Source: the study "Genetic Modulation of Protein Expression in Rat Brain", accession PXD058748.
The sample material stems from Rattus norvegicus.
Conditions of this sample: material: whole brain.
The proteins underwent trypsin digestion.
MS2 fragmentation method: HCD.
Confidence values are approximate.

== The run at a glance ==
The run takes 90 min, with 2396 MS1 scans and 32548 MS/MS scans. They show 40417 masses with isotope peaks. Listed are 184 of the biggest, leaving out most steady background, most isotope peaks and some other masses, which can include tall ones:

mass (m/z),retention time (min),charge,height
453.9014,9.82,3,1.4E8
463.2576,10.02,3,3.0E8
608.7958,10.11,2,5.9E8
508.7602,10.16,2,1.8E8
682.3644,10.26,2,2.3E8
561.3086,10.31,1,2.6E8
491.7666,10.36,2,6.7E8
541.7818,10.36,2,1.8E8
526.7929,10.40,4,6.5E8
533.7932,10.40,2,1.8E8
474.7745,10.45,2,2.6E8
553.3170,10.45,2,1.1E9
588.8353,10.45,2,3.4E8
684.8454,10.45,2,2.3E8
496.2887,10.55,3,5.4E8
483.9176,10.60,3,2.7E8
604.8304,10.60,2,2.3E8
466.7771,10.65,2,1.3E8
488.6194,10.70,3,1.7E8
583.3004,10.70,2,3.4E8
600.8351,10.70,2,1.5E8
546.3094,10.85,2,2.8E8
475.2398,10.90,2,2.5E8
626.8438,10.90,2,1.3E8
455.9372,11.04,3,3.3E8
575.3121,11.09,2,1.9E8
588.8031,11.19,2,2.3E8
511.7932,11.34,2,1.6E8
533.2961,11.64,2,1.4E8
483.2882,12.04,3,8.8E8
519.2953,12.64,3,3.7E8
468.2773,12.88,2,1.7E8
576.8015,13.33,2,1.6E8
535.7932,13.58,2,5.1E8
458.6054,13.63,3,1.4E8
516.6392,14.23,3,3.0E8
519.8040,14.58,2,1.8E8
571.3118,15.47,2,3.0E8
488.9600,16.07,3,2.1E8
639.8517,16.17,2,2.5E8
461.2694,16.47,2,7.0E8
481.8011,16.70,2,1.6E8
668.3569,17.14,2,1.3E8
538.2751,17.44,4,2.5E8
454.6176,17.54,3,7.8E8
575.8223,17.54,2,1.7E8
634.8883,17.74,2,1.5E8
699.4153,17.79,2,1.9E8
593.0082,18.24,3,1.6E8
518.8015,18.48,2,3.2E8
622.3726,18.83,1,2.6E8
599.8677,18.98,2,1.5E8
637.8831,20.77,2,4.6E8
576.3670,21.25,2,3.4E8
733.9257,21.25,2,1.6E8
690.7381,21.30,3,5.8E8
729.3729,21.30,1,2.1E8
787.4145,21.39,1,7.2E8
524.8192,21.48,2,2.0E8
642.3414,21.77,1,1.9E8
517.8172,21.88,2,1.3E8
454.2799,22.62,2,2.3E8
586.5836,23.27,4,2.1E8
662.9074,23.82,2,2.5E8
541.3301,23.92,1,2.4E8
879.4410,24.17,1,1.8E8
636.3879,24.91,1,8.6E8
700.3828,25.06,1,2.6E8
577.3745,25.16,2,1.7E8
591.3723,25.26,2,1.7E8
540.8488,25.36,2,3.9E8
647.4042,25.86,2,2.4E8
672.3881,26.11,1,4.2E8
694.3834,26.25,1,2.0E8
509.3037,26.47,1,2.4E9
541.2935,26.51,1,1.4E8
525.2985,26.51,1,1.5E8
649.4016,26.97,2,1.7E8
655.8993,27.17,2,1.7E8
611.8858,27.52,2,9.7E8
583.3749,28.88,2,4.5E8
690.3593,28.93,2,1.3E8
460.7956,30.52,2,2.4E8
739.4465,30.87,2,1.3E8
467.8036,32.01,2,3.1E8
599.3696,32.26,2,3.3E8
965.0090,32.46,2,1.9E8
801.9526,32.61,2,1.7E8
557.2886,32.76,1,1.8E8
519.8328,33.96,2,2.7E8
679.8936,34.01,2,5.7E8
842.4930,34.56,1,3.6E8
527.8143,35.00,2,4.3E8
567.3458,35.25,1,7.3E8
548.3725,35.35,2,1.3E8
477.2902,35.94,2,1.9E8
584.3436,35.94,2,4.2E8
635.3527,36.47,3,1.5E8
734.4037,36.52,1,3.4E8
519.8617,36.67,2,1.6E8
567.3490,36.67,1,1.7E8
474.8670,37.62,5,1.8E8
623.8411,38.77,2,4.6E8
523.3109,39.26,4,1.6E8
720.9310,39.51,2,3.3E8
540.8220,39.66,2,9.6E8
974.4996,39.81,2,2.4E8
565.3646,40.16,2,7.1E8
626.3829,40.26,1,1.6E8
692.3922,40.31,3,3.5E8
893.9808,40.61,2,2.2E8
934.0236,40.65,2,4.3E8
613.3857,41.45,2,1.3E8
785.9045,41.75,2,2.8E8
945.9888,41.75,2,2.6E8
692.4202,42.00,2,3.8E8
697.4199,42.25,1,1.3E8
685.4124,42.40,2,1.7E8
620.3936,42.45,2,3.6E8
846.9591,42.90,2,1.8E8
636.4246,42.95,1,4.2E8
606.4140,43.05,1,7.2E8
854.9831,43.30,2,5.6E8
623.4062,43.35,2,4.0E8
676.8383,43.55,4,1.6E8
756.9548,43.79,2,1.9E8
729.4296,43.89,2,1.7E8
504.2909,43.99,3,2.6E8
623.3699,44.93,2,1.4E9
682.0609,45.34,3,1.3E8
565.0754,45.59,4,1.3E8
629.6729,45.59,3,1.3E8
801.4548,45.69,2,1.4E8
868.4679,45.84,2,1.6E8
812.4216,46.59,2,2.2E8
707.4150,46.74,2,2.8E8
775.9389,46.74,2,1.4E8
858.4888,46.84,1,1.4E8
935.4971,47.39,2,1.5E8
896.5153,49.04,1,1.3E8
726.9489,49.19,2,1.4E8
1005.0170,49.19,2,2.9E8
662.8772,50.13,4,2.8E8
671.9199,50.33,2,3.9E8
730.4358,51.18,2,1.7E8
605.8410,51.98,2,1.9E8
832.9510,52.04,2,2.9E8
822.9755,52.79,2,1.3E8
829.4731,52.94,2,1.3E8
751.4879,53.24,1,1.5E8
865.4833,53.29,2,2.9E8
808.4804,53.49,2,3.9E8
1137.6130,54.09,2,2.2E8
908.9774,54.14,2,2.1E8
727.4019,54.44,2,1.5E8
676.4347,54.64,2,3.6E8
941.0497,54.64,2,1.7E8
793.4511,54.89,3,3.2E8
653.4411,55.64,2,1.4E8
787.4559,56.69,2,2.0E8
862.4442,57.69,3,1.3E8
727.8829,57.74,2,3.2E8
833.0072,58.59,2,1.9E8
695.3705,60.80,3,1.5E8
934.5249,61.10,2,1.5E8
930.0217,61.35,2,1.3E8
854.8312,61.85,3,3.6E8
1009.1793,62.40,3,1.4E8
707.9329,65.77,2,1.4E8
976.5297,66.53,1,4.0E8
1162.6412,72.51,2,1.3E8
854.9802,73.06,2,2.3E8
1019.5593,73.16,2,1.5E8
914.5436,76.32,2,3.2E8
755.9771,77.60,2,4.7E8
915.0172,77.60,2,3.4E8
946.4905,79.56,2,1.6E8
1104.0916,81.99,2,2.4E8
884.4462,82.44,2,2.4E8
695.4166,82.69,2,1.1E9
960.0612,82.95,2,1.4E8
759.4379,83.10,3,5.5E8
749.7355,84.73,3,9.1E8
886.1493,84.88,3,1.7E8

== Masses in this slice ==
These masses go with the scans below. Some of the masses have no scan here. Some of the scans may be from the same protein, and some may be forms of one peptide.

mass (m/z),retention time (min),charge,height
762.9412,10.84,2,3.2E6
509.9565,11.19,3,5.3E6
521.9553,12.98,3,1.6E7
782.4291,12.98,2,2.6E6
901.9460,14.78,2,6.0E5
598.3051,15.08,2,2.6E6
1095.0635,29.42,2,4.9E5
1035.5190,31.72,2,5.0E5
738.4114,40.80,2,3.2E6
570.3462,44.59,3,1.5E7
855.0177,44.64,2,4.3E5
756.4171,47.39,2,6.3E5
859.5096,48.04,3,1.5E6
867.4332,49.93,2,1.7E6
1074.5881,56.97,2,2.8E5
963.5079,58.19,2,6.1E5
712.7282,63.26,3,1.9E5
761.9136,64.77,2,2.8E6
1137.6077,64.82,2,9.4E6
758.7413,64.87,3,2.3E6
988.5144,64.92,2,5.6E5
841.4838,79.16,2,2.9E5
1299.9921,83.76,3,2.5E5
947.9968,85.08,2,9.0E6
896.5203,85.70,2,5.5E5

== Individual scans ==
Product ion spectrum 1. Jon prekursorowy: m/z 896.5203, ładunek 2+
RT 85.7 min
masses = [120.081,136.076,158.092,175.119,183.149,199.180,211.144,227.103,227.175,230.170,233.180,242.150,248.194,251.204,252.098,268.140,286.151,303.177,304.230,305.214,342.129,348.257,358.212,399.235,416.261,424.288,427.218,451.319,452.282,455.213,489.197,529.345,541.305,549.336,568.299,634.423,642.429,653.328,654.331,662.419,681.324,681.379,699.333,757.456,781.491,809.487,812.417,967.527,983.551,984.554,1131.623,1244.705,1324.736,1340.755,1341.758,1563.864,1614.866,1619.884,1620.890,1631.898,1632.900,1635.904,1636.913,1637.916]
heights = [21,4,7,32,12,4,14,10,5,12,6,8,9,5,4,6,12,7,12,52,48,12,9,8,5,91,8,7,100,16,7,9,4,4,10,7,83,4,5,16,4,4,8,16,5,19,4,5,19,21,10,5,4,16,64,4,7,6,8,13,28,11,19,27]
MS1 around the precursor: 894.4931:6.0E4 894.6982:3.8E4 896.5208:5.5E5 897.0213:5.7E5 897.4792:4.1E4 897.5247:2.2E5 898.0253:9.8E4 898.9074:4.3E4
Top hit: [+304.2071]-FPLFPEDILLQR
Confidence in the match: 99%
Labelled peaks:
immonium F 120.08
y1-NH3 158.09
y1 175.12
PL-CO internal 183.15
IL-CO internal 199.18
PL internal 211.14
PE internal 227.10
IL internal 227.18
LQ internal 242.15
y2-NH3 286.15
y2 303.18
tag ion 305.21
PED internal 342.13
PLF internal 358.21
y3-NH3 399.24
y3 416.26
a1 424.29
b1 452.28
PEDI internal 455.21
FPED internal 489.20
y4 529.35
b2 549.34
PEDIL internal 568.30
a3 634.42
y5 642.43
b3 662.42
PEDILL internal 681.38
PLFPED internal 699.33
y6 757.46
a4 781.49
b4 809.49
y8 983.55
y8 isotope 984.55
y11 1340.76

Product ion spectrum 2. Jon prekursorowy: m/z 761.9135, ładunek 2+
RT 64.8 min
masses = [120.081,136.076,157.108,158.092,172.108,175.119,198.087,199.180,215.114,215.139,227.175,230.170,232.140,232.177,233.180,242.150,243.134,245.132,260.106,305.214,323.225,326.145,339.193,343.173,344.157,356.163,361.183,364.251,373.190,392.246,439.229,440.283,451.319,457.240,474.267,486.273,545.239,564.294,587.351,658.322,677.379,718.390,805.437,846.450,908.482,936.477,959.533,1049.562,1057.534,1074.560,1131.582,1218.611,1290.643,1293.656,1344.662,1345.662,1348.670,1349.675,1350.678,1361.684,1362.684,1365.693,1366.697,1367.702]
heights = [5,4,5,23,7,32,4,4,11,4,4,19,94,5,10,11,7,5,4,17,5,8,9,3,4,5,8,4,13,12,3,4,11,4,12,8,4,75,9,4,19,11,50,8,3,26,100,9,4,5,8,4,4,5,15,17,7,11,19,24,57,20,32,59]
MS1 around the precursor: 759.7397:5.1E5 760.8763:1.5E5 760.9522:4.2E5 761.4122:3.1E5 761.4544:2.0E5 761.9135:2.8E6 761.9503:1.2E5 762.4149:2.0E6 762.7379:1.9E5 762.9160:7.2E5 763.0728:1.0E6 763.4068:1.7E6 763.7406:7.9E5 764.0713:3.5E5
Top hit: [+304.2071]-SGDIQMLLEGR
Confidence in the match: 99%
Labelled peaks:
y1-H2O 157.11
y1-NH3 158.09
y1 175.12
LL-CO internal 199.18
y2-NH3 215.11
LE-CO internal 215.14
LL internal 227.18
y2 232.14
IQ internal 242.15
LE internal 243.13
ML internal 245.13
QM internal 260.11
tag ion 305.21
y3-H2O 343.17
y3-NH3 344.16
y3 361.18
a1 364.25
IQM internal 373.19
b1 392.25
y4-NH3 457.24
y4 474.27
IQML internal 486.27
b3 564.29
y5 587.35
b4 677.38
y6 718.39
b5 805.44
y7 846.45
a6 908.48
b6 936.48
y8 959.53
b7 1049.56
y9-NH3 1057.53
y9 1074.56
y10 1131.58

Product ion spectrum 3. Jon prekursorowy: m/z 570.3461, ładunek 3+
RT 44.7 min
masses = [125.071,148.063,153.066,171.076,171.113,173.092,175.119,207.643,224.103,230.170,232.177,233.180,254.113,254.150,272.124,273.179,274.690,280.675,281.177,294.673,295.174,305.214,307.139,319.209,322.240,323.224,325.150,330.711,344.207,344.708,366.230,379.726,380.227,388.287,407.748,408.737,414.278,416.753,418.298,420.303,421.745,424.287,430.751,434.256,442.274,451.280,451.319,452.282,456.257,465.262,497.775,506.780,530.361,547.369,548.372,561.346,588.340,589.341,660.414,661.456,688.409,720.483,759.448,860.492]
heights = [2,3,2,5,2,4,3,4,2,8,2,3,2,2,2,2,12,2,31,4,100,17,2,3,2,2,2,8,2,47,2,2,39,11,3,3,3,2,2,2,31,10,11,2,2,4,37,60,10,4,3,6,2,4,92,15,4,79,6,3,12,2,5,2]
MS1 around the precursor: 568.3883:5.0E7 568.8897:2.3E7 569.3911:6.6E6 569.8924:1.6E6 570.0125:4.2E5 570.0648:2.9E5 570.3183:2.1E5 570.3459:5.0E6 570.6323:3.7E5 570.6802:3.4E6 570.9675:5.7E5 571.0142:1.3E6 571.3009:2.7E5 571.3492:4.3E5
Top hit: [+304.2071]-FHVATSTLPK[+304.2071]
Confidence in the match: 99%
Labelled peaks:
VA internal 171.11
AT internal 173.09
y2++ 274.69
b2++ 295.17
tag ion 305.21
b3++ 344.71
b4++ 380.23
b5-H2O++ 421.75
a1 424.29
b5++ 430.75
y1 451.32
b1 452.28
b6-H2O++ 465.26
y2-H2O 530.36
y2 548.37
a2 561.35
b2 589.34
a3 660.41
y3 661.46
b3 688.41
b4 759.45
b5 860.49

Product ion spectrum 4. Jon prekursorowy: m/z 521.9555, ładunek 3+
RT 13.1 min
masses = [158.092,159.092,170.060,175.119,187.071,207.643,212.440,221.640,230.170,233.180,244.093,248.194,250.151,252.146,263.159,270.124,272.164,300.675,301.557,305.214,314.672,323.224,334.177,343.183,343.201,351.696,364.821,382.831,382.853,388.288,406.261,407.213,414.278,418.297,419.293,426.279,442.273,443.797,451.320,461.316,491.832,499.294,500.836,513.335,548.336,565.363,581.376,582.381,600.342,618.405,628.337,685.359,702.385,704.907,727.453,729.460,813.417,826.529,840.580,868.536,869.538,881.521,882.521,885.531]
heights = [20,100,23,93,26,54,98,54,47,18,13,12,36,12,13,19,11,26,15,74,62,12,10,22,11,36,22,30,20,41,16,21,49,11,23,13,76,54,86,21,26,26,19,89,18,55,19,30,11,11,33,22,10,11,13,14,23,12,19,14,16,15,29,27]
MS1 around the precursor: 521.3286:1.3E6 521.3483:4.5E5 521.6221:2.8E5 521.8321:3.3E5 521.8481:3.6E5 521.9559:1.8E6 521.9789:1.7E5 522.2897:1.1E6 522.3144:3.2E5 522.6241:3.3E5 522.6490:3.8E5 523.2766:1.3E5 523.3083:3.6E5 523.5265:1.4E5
Top hit: [+304.2071]-HGEGQWNK[+304.2071]
Confidence in the match: 99%
Labelled peaks:
immonium W 159.09
b1++ 221.64
GEG internal 244.09
b2++ 250.15
tag ion 305.21
b3++ 314.67
b4-H2O++ 334.18
b4++ 343.18
b5++ 407.21
a1 414.28
b1 442.27
y1 451.32
b2 499.29
y2-NH3 548.34
y2 565.36
a3 600.34
b3 628.34
b4 685.36
b5 813.42

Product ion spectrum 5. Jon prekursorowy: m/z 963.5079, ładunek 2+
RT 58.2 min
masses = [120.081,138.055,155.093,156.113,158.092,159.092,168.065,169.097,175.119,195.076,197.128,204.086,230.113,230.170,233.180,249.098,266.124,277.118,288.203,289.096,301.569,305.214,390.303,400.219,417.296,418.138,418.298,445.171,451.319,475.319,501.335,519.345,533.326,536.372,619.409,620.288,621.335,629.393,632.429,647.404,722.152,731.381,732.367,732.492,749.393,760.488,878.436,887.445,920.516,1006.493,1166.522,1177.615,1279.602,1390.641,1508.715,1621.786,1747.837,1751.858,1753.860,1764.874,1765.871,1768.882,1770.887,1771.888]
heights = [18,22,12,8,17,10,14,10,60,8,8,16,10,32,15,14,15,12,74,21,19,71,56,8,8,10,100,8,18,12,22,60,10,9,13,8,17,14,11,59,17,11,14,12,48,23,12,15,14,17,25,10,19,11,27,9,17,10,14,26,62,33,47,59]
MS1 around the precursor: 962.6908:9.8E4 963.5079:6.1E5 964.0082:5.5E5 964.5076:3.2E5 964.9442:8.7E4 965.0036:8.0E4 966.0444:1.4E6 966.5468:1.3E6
Top hit: [+304.2071]-LTQIC[+57.0215]QEQGFEIR
Confidence in the match: 99%
Labelled peaks:
immonium F 120.08
y1-NH3 158.09
y1 175.12
TQ internal 230.11
FE internal 277.12
y2 288.20
C[+57.0215]Q internal 289.10
tag ion 305.21
a1 390.30
y3-NH3 400.22
C[+57.0215]QE internal 418.14
b1 418.30
b2-H2O 501.34
b2 519.35
a3 619.41
y5 621.34
b3-H2O 629.39
b3 647.40
y6-H2O 731.38
y6-NH3 732.37
a4 732.49
y6 749.39
b4 760.49
y7 878.44
b5 920.52
y8 1006.49
y9 1166.52
b7 1177.62
y10 1279.60
y11-NH3 1390.64
y12 1508.72
b11-NH3 1621.79

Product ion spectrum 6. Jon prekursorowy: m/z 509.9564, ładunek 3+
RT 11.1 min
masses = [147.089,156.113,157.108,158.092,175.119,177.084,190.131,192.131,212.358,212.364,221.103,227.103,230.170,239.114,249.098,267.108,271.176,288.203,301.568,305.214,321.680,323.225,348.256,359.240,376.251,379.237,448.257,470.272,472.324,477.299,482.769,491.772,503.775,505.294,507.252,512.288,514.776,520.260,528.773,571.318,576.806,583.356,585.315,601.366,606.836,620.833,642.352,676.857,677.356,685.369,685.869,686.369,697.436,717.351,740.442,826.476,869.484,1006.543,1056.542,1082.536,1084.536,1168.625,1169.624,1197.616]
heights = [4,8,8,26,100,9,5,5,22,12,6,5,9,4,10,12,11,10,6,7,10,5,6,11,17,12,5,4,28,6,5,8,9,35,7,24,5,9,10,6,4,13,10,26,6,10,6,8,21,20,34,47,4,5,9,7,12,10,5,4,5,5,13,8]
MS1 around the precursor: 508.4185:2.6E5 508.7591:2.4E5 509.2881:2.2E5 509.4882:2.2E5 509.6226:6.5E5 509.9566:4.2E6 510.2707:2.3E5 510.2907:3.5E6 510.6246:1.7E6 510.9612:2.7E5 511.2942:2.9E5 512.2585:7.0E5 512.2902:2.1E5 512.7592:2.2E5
Top hit: [+304.2071]-AEHERELALR
Confidence in the match: 99%
Labelled peaks:
y1-H2O 157.11
y1-NH3 158.09
y1 175.12
EH-CO internal 239.11
EH-H2O internal 249.10
EH internal 267.11
y2-NH3 271.18
y2 288.20
tag ion 305.21
b3++ 321.68
a1 348.26
y3 359.24
b1 376.25
y6++ 379.24
RELA internal 470.27
y4 472.32
a2 477.30
y8-NH3++ 503.78
b2 505.29
y8++ 512.29
b6-NH3++ 520.26
b6++ 528.77
y9++ 576.81
y5-H2O 583.36
b7++ 585.32
y5 601.37
b8++ 620.83
b3 642.35
y6-NH3 740.44
y7-NH3 869.48
y8-NH3 1006.54
b6 1056.54
b7 1169.62

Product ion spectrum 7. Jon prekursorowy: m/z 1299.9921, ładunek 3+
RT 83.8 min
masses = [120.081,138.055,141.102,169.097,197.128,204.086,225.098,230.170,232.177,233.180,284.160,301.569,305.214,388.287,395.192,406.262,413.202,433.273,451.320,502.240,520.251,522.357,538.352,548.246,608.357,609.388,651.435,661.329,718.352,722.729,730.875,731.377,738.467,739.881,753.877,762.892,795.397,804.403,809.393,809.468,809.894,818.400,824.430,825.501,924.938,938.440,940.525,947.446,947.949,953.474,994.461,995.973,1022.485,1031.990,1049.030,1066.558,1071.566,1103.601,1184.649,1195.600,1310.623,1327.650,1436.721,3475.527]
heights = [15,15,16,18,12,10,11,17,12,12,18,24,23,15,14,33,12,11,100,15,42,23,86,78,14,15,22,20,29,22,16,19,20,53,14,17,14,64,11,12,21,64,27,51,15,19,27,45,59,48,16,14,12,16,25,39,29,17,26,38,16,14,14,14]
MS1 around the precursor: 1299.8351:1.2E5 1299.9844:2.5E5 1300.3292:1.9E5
Top hit: [+304.2071]-TTTSEELEDM[+15.9949]LESGNPAIFASGIIMDSSISK[+304.2071]
Confidence in the match: 99%
Labelled peaks:
immonium F 120.08
tag ion 305.21
b1 406.26
y1 451.32
y2 538.35
b3 608.36
y3 651.44
y4 738.47
b5 824.43
y5 825.50
y6 940.53
b6 953.47
b7 1066.56
y7 1071.57
y8 1184.65
b8 1195.60
b9 1310.62

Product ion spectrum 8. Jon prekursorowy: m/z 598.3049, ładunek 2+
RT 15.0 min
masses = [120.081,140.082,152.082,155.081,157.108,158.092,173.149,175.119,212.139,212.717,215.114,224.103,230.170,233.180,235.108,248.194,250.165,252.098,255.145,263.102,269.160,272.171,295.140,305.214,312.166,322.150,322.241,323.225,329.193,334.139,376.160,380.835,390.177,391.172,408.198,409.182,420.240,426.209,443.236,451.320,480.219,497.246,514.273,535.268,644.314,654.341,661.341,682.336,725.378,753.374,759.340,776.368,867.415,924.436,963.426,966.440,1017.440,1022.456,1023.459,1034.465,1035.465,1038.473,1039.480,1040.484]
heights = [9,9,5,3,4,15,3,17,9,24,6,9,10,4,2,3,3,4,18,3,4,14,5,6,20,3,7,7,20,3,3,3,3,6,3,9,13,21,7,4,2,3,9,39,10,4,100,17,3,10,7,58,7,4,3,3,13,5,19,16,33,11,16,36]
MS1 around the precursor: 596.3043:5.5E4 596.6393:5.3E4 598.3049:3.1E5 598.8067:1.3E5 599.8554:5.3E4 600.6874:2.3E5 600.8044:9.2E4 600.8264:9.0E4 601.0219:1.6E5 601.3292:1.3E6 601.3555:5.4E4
Top hit: [+304.2071]-DDFANGPR
Confidence in the match: 99%
Labelled peaks:
immonium F 120.08
GP internal 155.08
y1-H2O 157.11
y1-NH3 158.09
y1 175.12
DF-CO internal 235.11
y2-NH3 255.15
DF internal 263.10
y2 272.17
tag ion 305.21
y3-NH3 312.17
y3 329.19
DFA internal 334.14
FANG internal 390.18
b1 420.24
y4-NH3 426.21
y4 443.24
y5-NH3 497.25
y5 514.27
b2 535.27
y6-NH3 644.31
a3 654.34
y6 661.34
b3 682.34
a4 725.38
b4 753.37
y7-NH3 759.34
y7 776.37
b5 867.42
b6 924.44

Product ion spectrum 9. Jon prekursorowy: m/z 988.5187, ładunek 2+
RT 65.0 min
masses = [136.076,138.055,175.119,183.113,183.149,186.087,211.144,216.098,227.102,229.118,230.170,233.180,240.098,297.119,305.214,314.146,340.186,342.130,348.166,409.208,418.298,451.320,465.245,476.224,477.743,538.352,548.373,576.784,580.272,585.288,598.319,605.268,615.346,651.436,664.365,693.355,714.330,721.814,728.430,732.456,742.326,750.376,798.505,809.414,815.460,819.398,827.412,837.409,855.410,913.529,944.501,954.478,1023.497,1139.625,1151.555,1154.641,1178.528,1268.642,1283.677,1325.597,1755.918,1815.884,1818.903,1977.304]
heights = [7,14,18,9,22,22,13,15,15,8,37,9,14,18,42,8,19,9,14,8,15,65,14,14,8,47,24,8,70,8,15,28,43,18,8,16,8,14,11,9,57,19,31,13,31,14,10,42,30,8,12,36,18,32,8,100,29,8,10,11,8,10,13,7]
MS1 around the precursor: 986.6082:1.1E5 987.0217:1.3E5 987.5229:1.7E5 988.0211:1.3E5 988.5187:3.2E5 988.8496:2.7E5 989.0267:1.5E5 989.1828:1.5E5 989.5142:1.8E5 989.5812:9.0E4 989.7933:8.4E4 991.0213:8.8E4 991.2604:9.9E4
Top hit: [+304.2071]-C[+57.0215]DLGSPEDFLSK[+304.2071]
Confidence in the match: 99%
Labelled peaks:
tag ion 305.21
PED internal 342.13
y1 451.32
b1 465.25
y2 538.35
b2 580.27
y3 651.44
b3 693.36
b4 750.38
y4 798.51
a5 809.41
b5-H2O 819.40
b5 837.41
y5 913.53
y7 1139.63
b8 1178.53
y9 1283.68
b9 1325.60

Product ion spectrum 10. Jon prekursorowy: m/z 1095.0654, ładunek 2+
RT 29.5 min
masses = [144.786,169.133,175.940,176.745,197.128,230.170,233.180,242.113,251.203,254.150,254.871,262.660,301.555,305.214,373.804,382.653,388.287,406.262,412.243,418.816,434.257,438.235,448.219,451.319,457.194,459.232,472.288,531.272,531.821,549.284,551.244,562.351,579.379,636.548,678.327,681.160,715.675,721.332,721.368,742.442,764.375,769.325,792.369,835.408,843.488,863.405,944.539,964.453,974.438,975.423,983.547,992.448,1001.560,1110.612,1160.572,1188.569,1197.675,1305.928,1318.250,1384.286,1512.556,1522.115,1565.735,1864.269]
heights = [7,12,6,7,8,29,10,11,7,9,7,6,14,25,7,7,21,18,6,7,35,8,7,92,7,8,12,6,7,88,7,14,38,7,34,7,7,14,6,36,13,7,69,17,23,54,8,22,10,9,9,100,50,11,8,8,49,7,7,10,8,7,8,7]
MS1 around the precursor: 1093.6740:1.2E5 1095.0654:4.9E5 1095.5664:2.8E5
Top hit: [+304.2071]-EDENAEPVGTTYQK[+304.2071]
Confidence in the match: 99%
Labelled peaks:
PV-CO internal 169.13
PV internal 197.13
PVG internal 254.15
tag ion 305.21
a1 406.26
b1 434.26
y1 451.32
b2-H2O 531.27
b2 549.28
y2-NH3 562.35
y2 579.38
b3 678.33
y3 742.44
a4 764.38
b4 792.37
a5 835.41
y4 843.49
b5 863.41
y5 944.54
a6 964.45
b6-H2O 974.44
b6-NH3 975.42
y6-H2O 983.55
b6 992.45
y6 1001.56
a8 1160.57
b8 1188.57
y8 1197.68

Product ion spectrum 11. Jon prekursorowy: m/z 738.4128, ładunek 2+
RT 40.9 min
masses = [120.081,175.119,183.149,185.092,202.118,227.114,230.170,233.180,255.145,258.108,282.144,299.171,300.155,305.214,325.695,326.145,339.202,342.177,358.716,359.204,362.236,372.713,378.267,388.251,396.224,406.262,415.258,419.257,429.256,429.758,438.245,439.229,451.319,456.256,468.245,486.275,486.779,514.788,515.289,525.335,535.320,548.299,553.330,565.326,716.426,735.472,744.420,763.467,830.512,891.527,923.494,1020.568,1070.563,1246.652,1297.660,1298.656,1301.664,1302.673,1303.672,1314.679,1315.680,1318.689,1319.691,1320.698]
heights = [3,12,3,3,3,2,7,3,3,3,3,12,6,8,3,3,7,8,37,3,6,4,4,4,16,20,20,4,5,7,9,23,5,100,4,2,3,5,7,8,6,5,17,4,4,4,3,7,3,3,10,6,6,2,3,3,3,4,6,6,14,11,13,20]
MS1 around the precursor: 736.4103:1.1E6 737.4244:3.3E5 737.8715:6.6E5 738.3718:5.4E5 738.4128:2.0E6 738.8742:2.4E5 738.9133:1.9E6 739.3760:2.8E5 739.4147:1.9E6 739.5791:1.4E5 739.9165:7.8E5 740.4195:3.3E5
Top hit: [+304.2071]-TFPIQEPPSR
Confidence in the match: 99%
Labelled peaks:
immonium F 120.08
y1 175.12
PS internal 185.09
QE internal 258.11
PPS internal 282.14
tag ion 305.21
PIQ internal 339.20
y3-NH3 342.18
y3 359.20
a1 378.27
b1 406.26
y4-H2O 438.25
y4-NH3 439.23
y4 456.26
PIQE internal 468.25
a2 525.34
b2-H2O 535.32
b2 553.33
a4 735.47
b4 763.47
b5 891.53
y8 923.49
b6 1020.57
y9 1070.56

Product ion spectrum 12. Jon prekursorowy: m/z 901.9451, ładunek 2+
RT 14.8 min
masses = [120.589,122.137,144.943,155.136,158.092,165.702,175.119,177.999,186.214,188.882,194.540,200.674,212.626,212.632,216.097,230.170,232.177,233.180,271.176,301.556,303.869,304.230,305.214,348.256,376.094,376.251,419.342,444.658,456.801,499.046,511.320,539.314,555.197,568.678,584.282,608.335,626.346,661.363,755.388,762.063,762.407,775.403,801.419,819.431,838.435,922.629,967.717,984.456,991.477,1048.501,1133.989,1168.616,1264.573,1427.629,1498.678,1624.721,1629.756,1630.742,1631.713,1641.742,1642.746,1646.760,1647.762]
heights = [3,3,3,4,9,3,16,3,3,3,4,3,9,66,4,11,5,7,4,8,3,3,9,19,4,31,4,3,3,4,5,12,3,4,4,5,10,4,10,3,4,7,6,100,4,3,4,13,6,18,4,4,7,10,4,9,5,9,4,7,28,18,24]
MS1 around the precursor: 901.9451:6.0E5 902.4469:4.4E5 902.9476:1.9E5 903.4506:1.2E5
Top hit: [+304.2071]-AYSEGGDGTASSQIR
Confidence in the match: 99%
Labelled peaks:
y1-NH3 158.09
y1 175.12
SQ internal 216.10
y2-NH3 271.18
tag ion 305.21
a1 348.26
b1 376.25
a2 511.32
b2 539.31
b3-H2O 608.34
b3 626.35
y6 661.36
b4 755.39
y7 762.41
y8-H2O 801.42
y8 819.43
b7 984.46
y10 991.48
y11 1048.50
y13 1264.57
y14 1427.63

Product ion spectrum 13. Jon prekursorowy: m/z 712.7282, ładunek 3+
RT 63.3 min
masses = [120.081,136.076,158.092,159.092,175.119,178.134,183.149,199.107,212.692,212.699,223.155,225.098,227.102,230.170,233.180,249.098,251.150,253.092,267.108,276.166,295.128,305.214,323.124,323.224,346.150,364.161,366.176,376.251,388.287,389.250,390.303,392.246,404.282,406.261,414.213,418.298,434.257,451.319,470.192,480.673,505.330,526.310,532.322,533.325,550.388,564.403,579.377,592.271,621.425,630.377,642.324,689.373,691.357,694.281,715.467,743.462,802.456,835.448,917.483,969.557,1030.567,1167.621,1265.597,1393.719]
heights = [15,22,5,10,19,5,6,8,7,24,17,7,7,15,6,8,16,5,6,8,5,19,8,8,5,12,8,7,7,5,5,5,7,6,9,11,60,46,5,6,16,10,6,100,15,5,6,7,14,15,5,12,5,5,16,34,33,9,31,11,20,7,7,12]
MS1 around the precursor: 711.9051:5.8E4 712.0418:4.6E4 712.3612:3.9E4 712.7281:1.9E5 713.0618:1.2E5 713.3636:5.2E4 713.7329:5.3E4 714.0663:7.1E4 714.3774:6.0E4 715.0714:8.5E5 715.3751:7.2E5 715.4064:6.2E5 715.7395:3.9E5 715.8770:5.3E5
Top hit: [+304.2071]-EVPIPEHIDIYHLTR
Confidence in the match: 99%
Labelled peaks:
immonium Y 136.08
y1-NH3 158.09
y1 175.12
PE-CO internal 199.11
HI-CO internal 223.16
PE internal 227.10
EH-H2O internal 249.10
HI internal 251.15
EH internal 267.11
y2 276.17
tag ion 305.21
PEH-H2O internal 346.15
PEH internal 364.16
HID internal 366.18
y3 389.25
a1 406.26
IYH internal 414.21
b1 434.26
a2 505.33
y4 526.31
b2 533.33
PEHID internal 592.27
b3 630.38
y5 689.37
a4 715.47
b4 743.46
y6 802.46
y7 917.48
b6 969.56
y8 1030.57
y9 1167.62
y11 1393.72

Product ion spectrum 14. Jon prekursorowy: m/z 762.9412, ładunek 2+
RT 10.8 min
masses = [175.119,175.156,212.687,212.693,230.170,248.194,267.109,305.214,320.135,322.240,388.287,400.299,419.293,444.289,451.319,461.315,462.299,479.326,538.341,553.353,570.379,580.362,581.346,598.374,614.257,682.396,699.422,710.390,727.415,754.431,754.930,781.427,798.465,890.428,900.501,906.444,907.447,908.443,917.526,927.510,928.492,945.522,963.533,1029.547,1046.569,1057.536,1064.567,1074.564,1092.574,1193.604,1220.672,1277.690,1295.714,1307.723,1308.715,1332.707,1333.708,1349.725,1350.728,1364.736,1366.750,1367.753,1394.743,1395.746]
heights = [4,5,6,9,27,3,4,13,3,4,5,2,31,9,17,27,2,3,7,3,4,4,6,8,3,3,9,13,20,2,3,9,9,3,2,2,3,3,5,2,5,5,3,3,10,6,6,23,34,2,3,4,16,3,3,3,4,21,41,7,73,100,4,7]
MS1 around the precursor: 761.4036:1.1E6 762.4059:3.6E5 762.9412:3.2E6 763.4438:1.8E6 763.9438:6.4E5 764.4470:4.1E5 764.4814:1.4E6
Top hit: [+304.2071]-RHEAFEK[+304.2071]
Confidence in the match: 98%
Labelled peaks:
tag ion 305.21
y1 451.32
b1 461.32
a2 570.38
y2 580.36
b2-NH3 581.35
b2 598.37
a3 699.42
b3-NH3 710.39
b3 727.42
parent-NH3++ 754.43
parent-NH3++ isotope 754.93
b4-NH3 781.43
a5 917.53
y5 927.51
b5-NH3 928.49
b5 945.52
a6 1046.57
b6-NH3 1057.54
y6 1064.57
b6 1074.56

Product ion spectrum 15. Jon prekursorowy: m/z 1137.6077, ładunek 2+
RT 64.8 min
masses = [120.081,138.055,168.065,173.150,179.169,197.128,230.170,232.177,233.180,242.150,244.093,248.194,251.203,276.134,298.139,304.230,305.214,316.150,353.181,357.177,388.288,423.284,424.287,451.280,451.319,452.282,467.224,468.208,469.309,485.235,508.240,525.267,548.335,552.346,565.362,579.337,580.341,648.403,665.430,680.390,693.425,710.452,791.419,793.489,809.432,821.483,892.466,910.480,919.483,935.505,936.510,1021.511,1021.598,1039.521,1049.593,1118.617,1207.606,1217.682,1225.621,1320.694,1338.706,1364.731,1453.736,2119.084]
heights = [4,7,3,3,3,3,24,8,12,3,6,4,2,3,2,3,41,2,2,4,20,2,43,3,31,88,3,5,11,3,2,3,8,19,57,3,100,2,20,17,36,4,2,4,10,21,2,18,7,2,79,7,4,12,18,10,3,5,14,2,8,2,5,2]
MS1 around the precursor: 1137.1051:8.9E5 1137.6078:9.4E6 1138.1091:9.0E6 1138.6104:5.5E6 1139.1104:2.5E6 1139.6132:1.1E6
Top hit: [+304.2071]-FQIQDISVETEDNK[+304.2071]
Confidence in the match: 99%
Labelled peaks:
immonium F 120.08
QI internal 242.15
QD internal 244.09
DIS-H2O internal 298.14
tag ion 305.21
DIS internal 316.15
IQD internal 357.18
a1 424.29
y1 451.32
b1 452.28
QIQD internal 485.24
y2-NH3 548.34
a2 552.35
y2 565.36
b2 580.34
a3 665.43
y3 680.39
b3 693.43
y4-H2O 791.42
a4 793.49
y4 809.43
b4 821.48
y5-H2O 892.47
y5 910.48
b5-NH3 919.48
b5 936.51
y6-H2O 1021.51
a6 1021.60
y6 1039.52
b6 1049.59
b7-H2O 1118.62
y8-H2O 1207.61
b8-H2O 1217.68
y8 1225.62
y9-H2O 1320.69
y9 1338.71
b9 1364.73
y10 1453.74

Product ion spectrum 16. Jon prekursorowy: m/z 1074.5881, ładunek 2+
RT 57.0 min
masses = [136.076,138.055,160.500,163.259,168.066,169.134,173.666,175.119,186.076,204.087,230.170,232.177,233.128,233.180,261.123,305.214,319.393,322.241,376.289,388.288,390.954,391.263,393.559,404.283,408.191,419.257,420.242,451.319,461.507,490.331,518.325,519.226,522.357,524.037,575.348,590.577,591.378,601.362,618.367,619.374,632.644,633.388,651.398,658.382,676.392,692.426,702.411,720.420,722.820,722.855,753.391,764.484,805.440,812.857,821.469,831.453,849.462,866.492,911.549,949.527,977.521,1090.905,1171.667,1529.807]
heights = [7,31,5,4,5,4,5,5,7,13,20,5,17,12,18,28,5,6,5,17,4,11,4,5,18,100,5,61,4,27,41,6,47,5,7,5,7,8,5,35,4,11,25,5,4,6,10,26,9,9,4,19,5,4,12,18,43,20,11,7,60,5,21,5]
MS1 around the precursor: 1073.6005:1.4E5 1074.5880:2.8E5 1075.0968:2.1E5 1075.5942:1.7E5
Top hit: [+304.2071]-NVTTEQPYFIEAK[+304.2071]
Confidence in the match: 90%
Labelled peaks:
immonium Y 136.08
PY-CO internal 233.13
PY internal 261.12
tag ion 305.21
a1 391.26
PYF internal 408.19
b1 419.26
y1 451.32
a2 490.33
b2 518.33
y2 522.36
a3 591.38
b3-H2O 601.36
b3 619.37
y3-H2O 633.39
y3 651.40
a4 692.43
b4-H2O 702.41
b4 720.42
y4 764.48
a5 821.47
b5-H2O 831.45
b5 849.46
y5 911.55
a6 949.53
b6 977.52
y7 1171.67
y10 1529.81

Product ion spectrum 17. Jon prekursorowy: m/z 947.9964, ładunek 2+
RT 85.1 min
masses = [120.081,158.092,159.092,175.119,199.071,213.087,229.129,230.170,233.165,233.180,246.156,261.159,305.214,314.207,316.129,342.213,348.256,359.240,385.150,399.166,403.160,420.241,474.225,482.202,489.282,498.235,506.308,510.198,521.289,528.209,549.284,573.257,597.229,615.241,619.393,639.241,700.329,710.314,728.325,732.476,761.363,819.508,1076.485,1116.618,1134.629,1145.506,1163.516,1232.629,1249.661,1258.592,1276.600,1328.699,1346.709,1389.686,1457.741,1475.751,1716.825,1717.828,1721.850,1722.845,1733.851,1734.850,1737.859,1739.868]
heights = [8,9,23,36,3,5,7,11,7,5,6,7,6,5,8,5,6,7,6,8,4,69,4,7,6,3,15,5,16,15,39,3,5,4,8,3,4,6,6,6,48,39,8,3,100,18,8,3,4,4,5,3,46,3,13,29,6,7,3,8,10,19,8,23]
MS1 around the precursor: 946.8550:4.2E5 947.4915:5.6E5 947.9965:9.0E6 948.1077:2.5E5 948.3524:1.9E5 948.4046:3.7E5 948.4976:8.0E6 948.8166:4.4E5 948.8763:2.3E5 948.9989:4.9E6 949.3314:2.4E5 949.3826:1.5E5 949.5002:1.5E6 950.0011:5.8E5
Top hit: [+304.2071]-DEPDWESLIFLAR
Confidence in the match: 99%
Labelled peaks:
immonium F 120.08
y1-NH3 158.09
immonium W 159.09
y1 175.12
PD internal 213.09
y2-NH3 229.13
IF-CO internal 233.17
y2 246.16
IF internal 261.16
tag ion 305.21
SLI internal 314.21
WE internal 316.13
y3-NH3 342.21
y3 359.24
WES-H2O internal 385.15
PDW internal 399.17
WES internal 403.16
b1 420.24
y4-NH3 489.28
y4 506.31
a2 521.29
EPDW internal 528.21
b2 549.28
PDWES internal 615.24
y5 619.39
PDWESL internal 728.33
y6 732.48
b4 761.36
y7 819.51
b6 1076.49
y9-H2O 1116.62
y9 1134.63
b7-H2O 1145.51
b7 1163.52
y10-NH3 1232.63
y10 1249.66
b8-H2O 1258.59
b8 1276.60
y11-H2O 1328.70
y11 1346.71
b9 1389.69
y12-H2O 1457.74
y12 1475.75

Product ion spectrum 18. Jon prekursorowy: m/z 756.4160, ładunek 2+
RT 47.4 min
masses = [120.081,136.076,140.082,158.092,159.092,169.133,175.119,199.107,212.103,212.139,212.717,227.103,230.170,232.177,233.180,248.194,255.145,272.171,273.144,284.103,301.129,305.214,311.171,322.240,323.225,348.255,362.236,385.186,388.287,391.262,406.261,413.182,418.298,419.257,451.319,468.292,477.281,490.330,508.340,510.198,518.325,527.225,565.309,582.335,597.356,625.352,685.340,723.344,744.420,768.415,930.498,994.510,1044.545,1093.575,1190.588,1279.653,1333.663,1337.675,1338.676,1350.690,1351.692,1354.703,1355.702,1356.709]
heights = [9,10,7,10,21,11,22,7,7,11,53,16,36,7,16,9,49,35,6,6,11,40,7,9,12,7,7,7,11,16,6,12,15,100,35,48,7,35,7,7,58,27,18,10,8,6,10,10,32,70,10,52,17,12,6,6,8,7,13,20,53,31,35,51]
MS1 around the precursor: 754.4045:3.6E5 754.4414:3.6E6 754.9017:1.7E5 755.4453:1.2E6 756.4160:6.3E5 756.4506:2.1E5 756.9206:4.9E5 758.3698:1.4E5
Top hit: [+304.2071]-NVPEWNPVPR
Confidence in the match: 99%
Labelled peaks:
y1-NH3 158.09
immonium W 159.09
y1 175.12
PE-CO internal 199.11
NP internal 212.10
PE internal 227.10
y2-NH3 255.15
y2 272.17
WN internal 301.13
tag ion 305.21
NPV internal 311.17
a1 391.26
PEW internal 413.18
b1 419.26
y4 468.29
a2 490.33
b2 518.33
PEWN internal 527.23
y5-NH3 565.31
y5 582.34
PEWNPV internal 723.34
b4 744.42
y6 768.42
b5 930.50
y8 994.51
b6 1044.55
y9 1093.58

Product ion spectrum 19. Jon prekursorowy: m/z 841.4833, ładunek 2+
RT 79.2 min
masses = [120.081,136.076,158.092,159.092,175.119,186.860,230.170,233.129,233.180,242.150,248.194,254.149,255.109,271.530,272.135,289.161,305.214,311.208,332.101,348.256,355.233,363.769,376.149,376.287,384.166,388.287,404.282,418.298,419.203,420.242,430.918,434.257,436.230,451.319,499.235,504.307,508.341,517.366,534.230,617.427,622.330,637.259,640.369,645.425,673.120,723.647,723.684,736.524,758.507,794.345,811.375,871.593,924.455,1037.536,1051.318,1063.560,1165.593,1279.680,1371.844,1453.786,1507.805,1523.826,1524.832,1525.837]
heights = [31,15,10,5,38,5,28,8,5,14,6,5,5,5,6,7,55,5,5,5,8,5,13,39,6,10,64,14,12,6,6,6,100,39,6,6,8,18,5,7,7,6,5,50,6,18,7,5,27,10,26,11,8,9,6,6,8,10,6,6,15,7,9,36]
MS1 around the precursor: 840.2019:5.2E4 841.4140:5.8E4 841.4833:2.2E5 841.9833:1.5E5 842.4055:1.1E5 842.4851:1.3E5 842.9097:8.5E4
Top hit: [+304.2071]-VIQIIPYDFNR
Confidence in the match: 99%
Labelled peaks:
immonium F 120.08
immonium Y 136.08
y1-NH3 158.09
y1 175.12
IQ internal 242.15
y2-NH3 272.14
y2 289.16
tag ion 305.21
IQI internal 355.23
PYD internal 376.15
a1 376.29
b1 404.28
y3-NH3 419.20
y3 436.23
b2 517.37
y4-NH3 534.23
a3 617.43
PYDFN internal 637.26
b3 645.43
b4 758.51
y6-NH3 794.35
y6 811.38
b5 871.59
y7 924.46
y8 1037.54
y9 1165.59

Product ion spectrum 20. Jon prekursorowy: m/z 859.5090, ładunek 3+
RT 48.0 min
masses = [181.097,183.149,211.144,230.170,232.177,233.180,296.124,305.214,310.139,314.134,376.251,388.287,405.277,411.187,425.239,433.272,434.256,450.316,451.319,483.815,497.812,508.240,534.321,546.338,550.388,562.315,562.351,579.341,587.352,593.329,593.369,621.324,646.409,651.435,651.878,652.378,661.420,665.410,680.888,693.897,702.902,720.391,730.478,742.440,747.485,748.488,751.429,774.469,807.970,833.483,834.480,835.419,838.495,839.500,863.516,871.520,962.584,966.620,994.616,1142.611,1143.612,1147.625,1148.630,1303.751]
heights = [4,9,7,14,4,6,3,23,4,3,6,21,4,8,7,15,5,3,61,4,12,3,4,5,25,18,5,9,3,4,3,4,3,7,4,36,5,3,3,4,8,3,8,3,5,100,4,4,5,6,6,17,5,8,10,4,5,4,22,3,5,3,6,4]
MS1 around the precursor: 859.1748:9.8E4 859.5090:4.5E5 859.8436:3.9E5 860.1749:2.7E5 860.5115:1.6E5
Top hit: [+304.2071]-QEK[+304.2071]PPDTPIVDPTVK[+304.2071]
Confidence in the match: 99%
Labelled peaks:
PI-CO internal 183.15
PI internal 211.14
PDT-H2O internal 296.12
tag ion 305.21
PPD internal 310.14
PDT internal 314.13
a1 405.28
PPDT internal 411.19
PIVD internal 425.24
b1 433.27
y1 451.32
b3++ 497.81
PPDTP internal 508.24
a2 534.32
b4++ 546.34
y2 550.39
b2 562.32
EK[+304.2071] internal 562.35
PPDTPI internal 621.32
y3 651.44
b6++ 652.38
b7-H2O++ 693.90
b7++ 702.90
y4-H2O 730.48
K[+304.2071]PPD internal 742.44
y4 748.49
b8++ 751.43
b9++ 807.97
y5 863.52
y6 962.58
a3 966.62
b3 994.62
b6 1303.75

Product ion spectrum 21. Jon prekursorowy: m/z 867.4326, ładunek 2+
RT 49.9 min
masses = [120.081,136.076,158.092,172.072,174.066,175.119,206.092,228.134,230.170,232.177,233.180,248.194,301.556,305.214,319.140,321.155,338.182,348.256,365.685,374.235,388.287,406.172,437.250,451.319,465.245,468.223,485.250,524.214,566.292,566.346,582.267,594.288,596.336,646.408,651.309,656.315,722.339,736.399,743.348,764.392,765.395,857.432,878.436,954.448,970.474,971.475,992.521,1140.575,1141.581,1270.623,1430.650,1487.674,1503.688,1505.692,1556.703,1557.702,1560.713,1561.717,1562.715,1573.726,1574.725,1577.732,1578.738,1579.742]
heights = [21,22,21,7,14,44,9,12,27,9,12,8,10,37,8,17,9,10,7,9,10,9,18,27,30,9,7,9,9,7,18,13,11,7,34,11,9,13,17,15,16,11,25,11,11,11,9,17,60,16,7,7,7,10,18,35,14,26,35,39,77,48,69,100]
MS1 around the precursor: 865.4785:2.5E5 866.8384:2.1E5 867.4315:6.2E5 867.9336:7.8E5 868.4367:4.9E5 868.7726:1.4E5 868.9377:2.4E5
Top hit: [+304.2071]-C[+57.0215]EGINISGNFYR
Confidence in the match: 99%
Labelled peaks:
immonium F 120.08
immonium Y 136.08
y1-NH3 158.09
y1 175.12
tag ion 305.21
GNF internal 319.14
y2-NH3 321.16
y2 338.18
SGNF internal 406.17
a1 437.25
b1 465.25
y3-NH3 468.22
y3 485.25
a2 566.29
y4-NH3 582.27
b2 594.29
b3 651.31
y5 656.32
a4 736.40
y6 743.35
b4 764.39
b5 878.44
y8 970.47
y8 isotope 971.48
y10 1140.58

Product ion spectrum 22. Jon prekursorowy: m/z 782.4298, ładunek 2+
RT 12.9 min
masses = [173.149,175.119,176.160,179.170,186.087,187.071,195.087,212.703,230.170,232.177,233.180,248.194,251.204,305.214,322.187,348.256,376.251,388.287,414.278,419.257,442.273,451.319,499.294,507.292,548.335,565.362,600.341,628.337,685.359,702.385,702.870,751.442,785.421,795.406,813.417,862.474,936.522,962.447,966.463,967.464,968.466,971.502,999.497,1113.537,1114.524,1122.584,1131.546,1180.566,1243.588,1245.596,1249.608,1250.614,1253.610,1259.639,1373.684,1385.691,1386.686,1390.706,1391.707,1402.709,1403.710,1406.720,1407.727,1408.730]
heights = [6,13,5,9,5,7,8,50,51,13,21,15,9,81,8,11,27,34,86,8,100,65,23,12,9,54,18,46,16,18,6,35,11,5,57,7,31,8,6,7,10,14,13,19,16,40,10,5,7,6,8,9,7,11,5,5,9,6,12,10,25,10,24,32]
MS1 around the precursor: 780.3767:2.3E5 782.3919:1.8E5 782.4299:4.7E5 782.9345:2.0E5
Same neutral mass as scan 4, at another charge and at about the same time. Shared peaks include that scan's b1, b2, b3, b4, b5, y1 and y2.
Top hit: [+304.2071]-HGEGQWNK[+304.2071]
Confidence in the match: 99%
Labelled peaks:
GQ internal 186.09
GE internal 187.07
tag ion 305.21
a1 414.28
b1 442.27
y1 451.32
b2 499.29
y2-NH3 548.34
y2 565.36
a3 600.34
b3 628.34
b4 685.36
y3 751.44
a5 785.42
b5-H2O 795.41
b5 813.42
y4-NH3 862.47
y5 936.52
a6 971.50
b6 999.50
b7 1113.54
y7 1122.58

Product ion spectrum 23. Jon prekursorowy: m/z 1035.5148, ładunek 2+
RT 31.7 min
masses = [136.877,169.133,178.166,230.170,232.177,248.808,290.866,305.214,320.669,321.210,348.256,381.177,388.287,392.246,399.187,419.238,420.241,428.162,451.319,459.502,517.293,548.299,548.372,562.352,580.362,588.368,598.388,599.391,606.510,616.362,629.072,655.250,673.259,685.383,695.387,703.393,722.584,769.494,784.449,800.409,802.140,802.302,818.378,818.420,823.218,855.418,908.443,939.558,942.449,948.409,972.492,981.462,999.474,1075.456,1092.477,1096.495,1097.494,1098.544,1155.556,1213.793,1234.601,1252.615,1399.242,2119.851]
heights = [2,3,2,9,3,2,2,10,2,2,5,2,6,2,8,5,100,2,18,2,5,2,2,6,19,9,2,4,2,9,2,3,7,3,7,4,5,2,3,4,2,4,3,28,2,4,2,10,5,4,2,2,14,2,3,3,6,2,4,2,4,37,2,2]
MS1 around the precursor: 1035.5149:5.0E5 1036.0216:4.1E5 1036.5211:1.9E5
Top hit: [+304.2071]-DPVSDPGVGSC[+57.0215]DEK[+304.2071]
Confidence in the match: 99%
Labelled peaks:
tag ion 305.21
a1 392.25
PVSD internal 399.19
b1 420.24
y1 451.32
b2 517.29
y2-H2O 562.35
y2 580.36
a3 588.37
b3 616.36
b4-H2O 685.38
y3 695.39
b4 703.39
b5-H2O 800.41
b5 818.42
y4 855.42
y5 942.45
b7 972.49
y6-H2O 981.46
y6 999.47
y7 1098.54
y8 1155.56
y9-H2O 1234.60
y9 1252.62

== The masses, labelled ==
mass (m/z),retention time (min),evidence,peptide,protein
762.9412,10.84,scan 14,[+304.2071]-RHEAFEK[+304.2071],Sptbn1
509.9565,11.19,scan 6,[+304.2071]-AEHERELALR,Sptbn1
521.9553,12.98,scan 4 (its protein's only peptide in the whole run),[+304.2071]-HGEGQWNK[+304.2071],Bpgm (rests on one peptide)
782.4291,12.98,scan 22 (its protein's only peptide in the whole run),[+304.2071]-HGEGQWNK[+304.2071],Bpgm (rests on one peptide)
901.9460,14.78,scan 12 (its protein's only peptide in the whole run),[+304.2071]-AYSEGGDGTASSQIR,Cntn5 (rests on one peptide)
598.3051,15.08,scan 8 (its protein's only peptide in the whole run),[+304.2071]-DDFANGPR,Cdh18 (rests on one peptide)
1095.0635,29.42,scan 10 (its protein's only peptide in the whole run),[+304.2071]-EDENAEPVGTTYQK[+304.2071],Dbn1 (rests on one peptide)
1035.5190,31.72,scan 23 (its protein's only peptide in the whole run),[+304.2071]-DPVSDPGVGSC[+57.0215]DEK[+304.2071],Sanbr (rests on one peptide)
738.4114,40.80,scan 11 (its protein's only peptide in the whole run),[+304.2071]-TFPIQEPPSR,Ajm1 (rests on one peptide)
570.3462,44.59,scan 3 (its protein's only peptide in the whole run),[+304.2071]-FHVATSTLPK[+304.2071],Gpr37l1 (rests on one peptide)
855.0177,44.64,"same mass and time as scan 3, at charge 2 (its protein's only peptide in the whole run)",[+304.2071]-FHVATSTLPK[+304.2071],Gpr37l1 (rests on one peptide)
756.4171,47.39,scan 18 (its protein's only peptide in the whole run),[+304.2071]-NVPEWNPVPR,Btaf1 (rests on one peptide)
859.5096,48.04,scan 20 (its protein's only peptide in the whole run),[+304.2071]-QEK[+304.2071]PPDTPIVDPTVK[+304.2071],Chd5 (rests on one peptide)
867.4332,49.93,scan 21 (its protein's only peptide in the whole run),[+304.2071]-C[+57.0215]EGINISGNFYR,Rpl13a (rests on one peptide)
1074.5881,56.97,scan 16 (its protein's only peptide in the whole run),[+304.2071]-NVTTEQPYFIEAK[+304.2071],Ttc21b (rests on one peptide)
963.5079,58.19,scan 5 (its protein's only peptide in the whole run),[+304.2071]-LTQIC[+57.0215]QEQGFEIR,Tmem266 (rests on one peptide)
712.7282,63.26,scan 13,[+304.2071]-EVPIPEHIDIYHLTR,Abcf2
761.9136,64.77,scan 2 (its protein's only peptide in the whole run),[+304.2071]-SGDIQMLLEGR,Jph3 (rests on one peptide)
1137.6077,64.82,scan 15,[+304.2071]-FQIQDISVETEDNK[+304.2071],Sptbn1
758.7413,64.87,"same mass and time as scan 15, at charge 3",[+304.2071]-FQIQDISVETEDNK[+304.2071],Sptbn1
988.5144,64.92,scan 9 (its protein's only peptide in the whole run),[+304.2071]-C[+57.0215]DLGSPEDFLSK[+304.2071],Dhx29 (rests on one peptide)
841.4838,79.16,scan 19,[+304.2071]-VIQIIPYDFNR,Ptpre
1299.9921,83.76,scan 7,[+304.2071]-TTTSEELEDM[+15.9949]LESGNPAIFASGIIMDSSISK[+304.2071],Stx1a
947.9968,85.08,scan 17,[+304.2071]-DEPDWESLIFLAR,Gmps
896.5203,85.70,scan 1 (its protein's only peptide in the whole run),[+304.2071]-FPLFPEDILLQR,Klhl36 (rests on one peptide)

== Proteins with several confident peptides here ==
- Scans 6, 14 and 15: 3 peptides of Spectrin beta chain (Sptbn1, A6JQC5). These scans cover residues 157-170, 402-411 and 2058-2064 of its 2363 residues.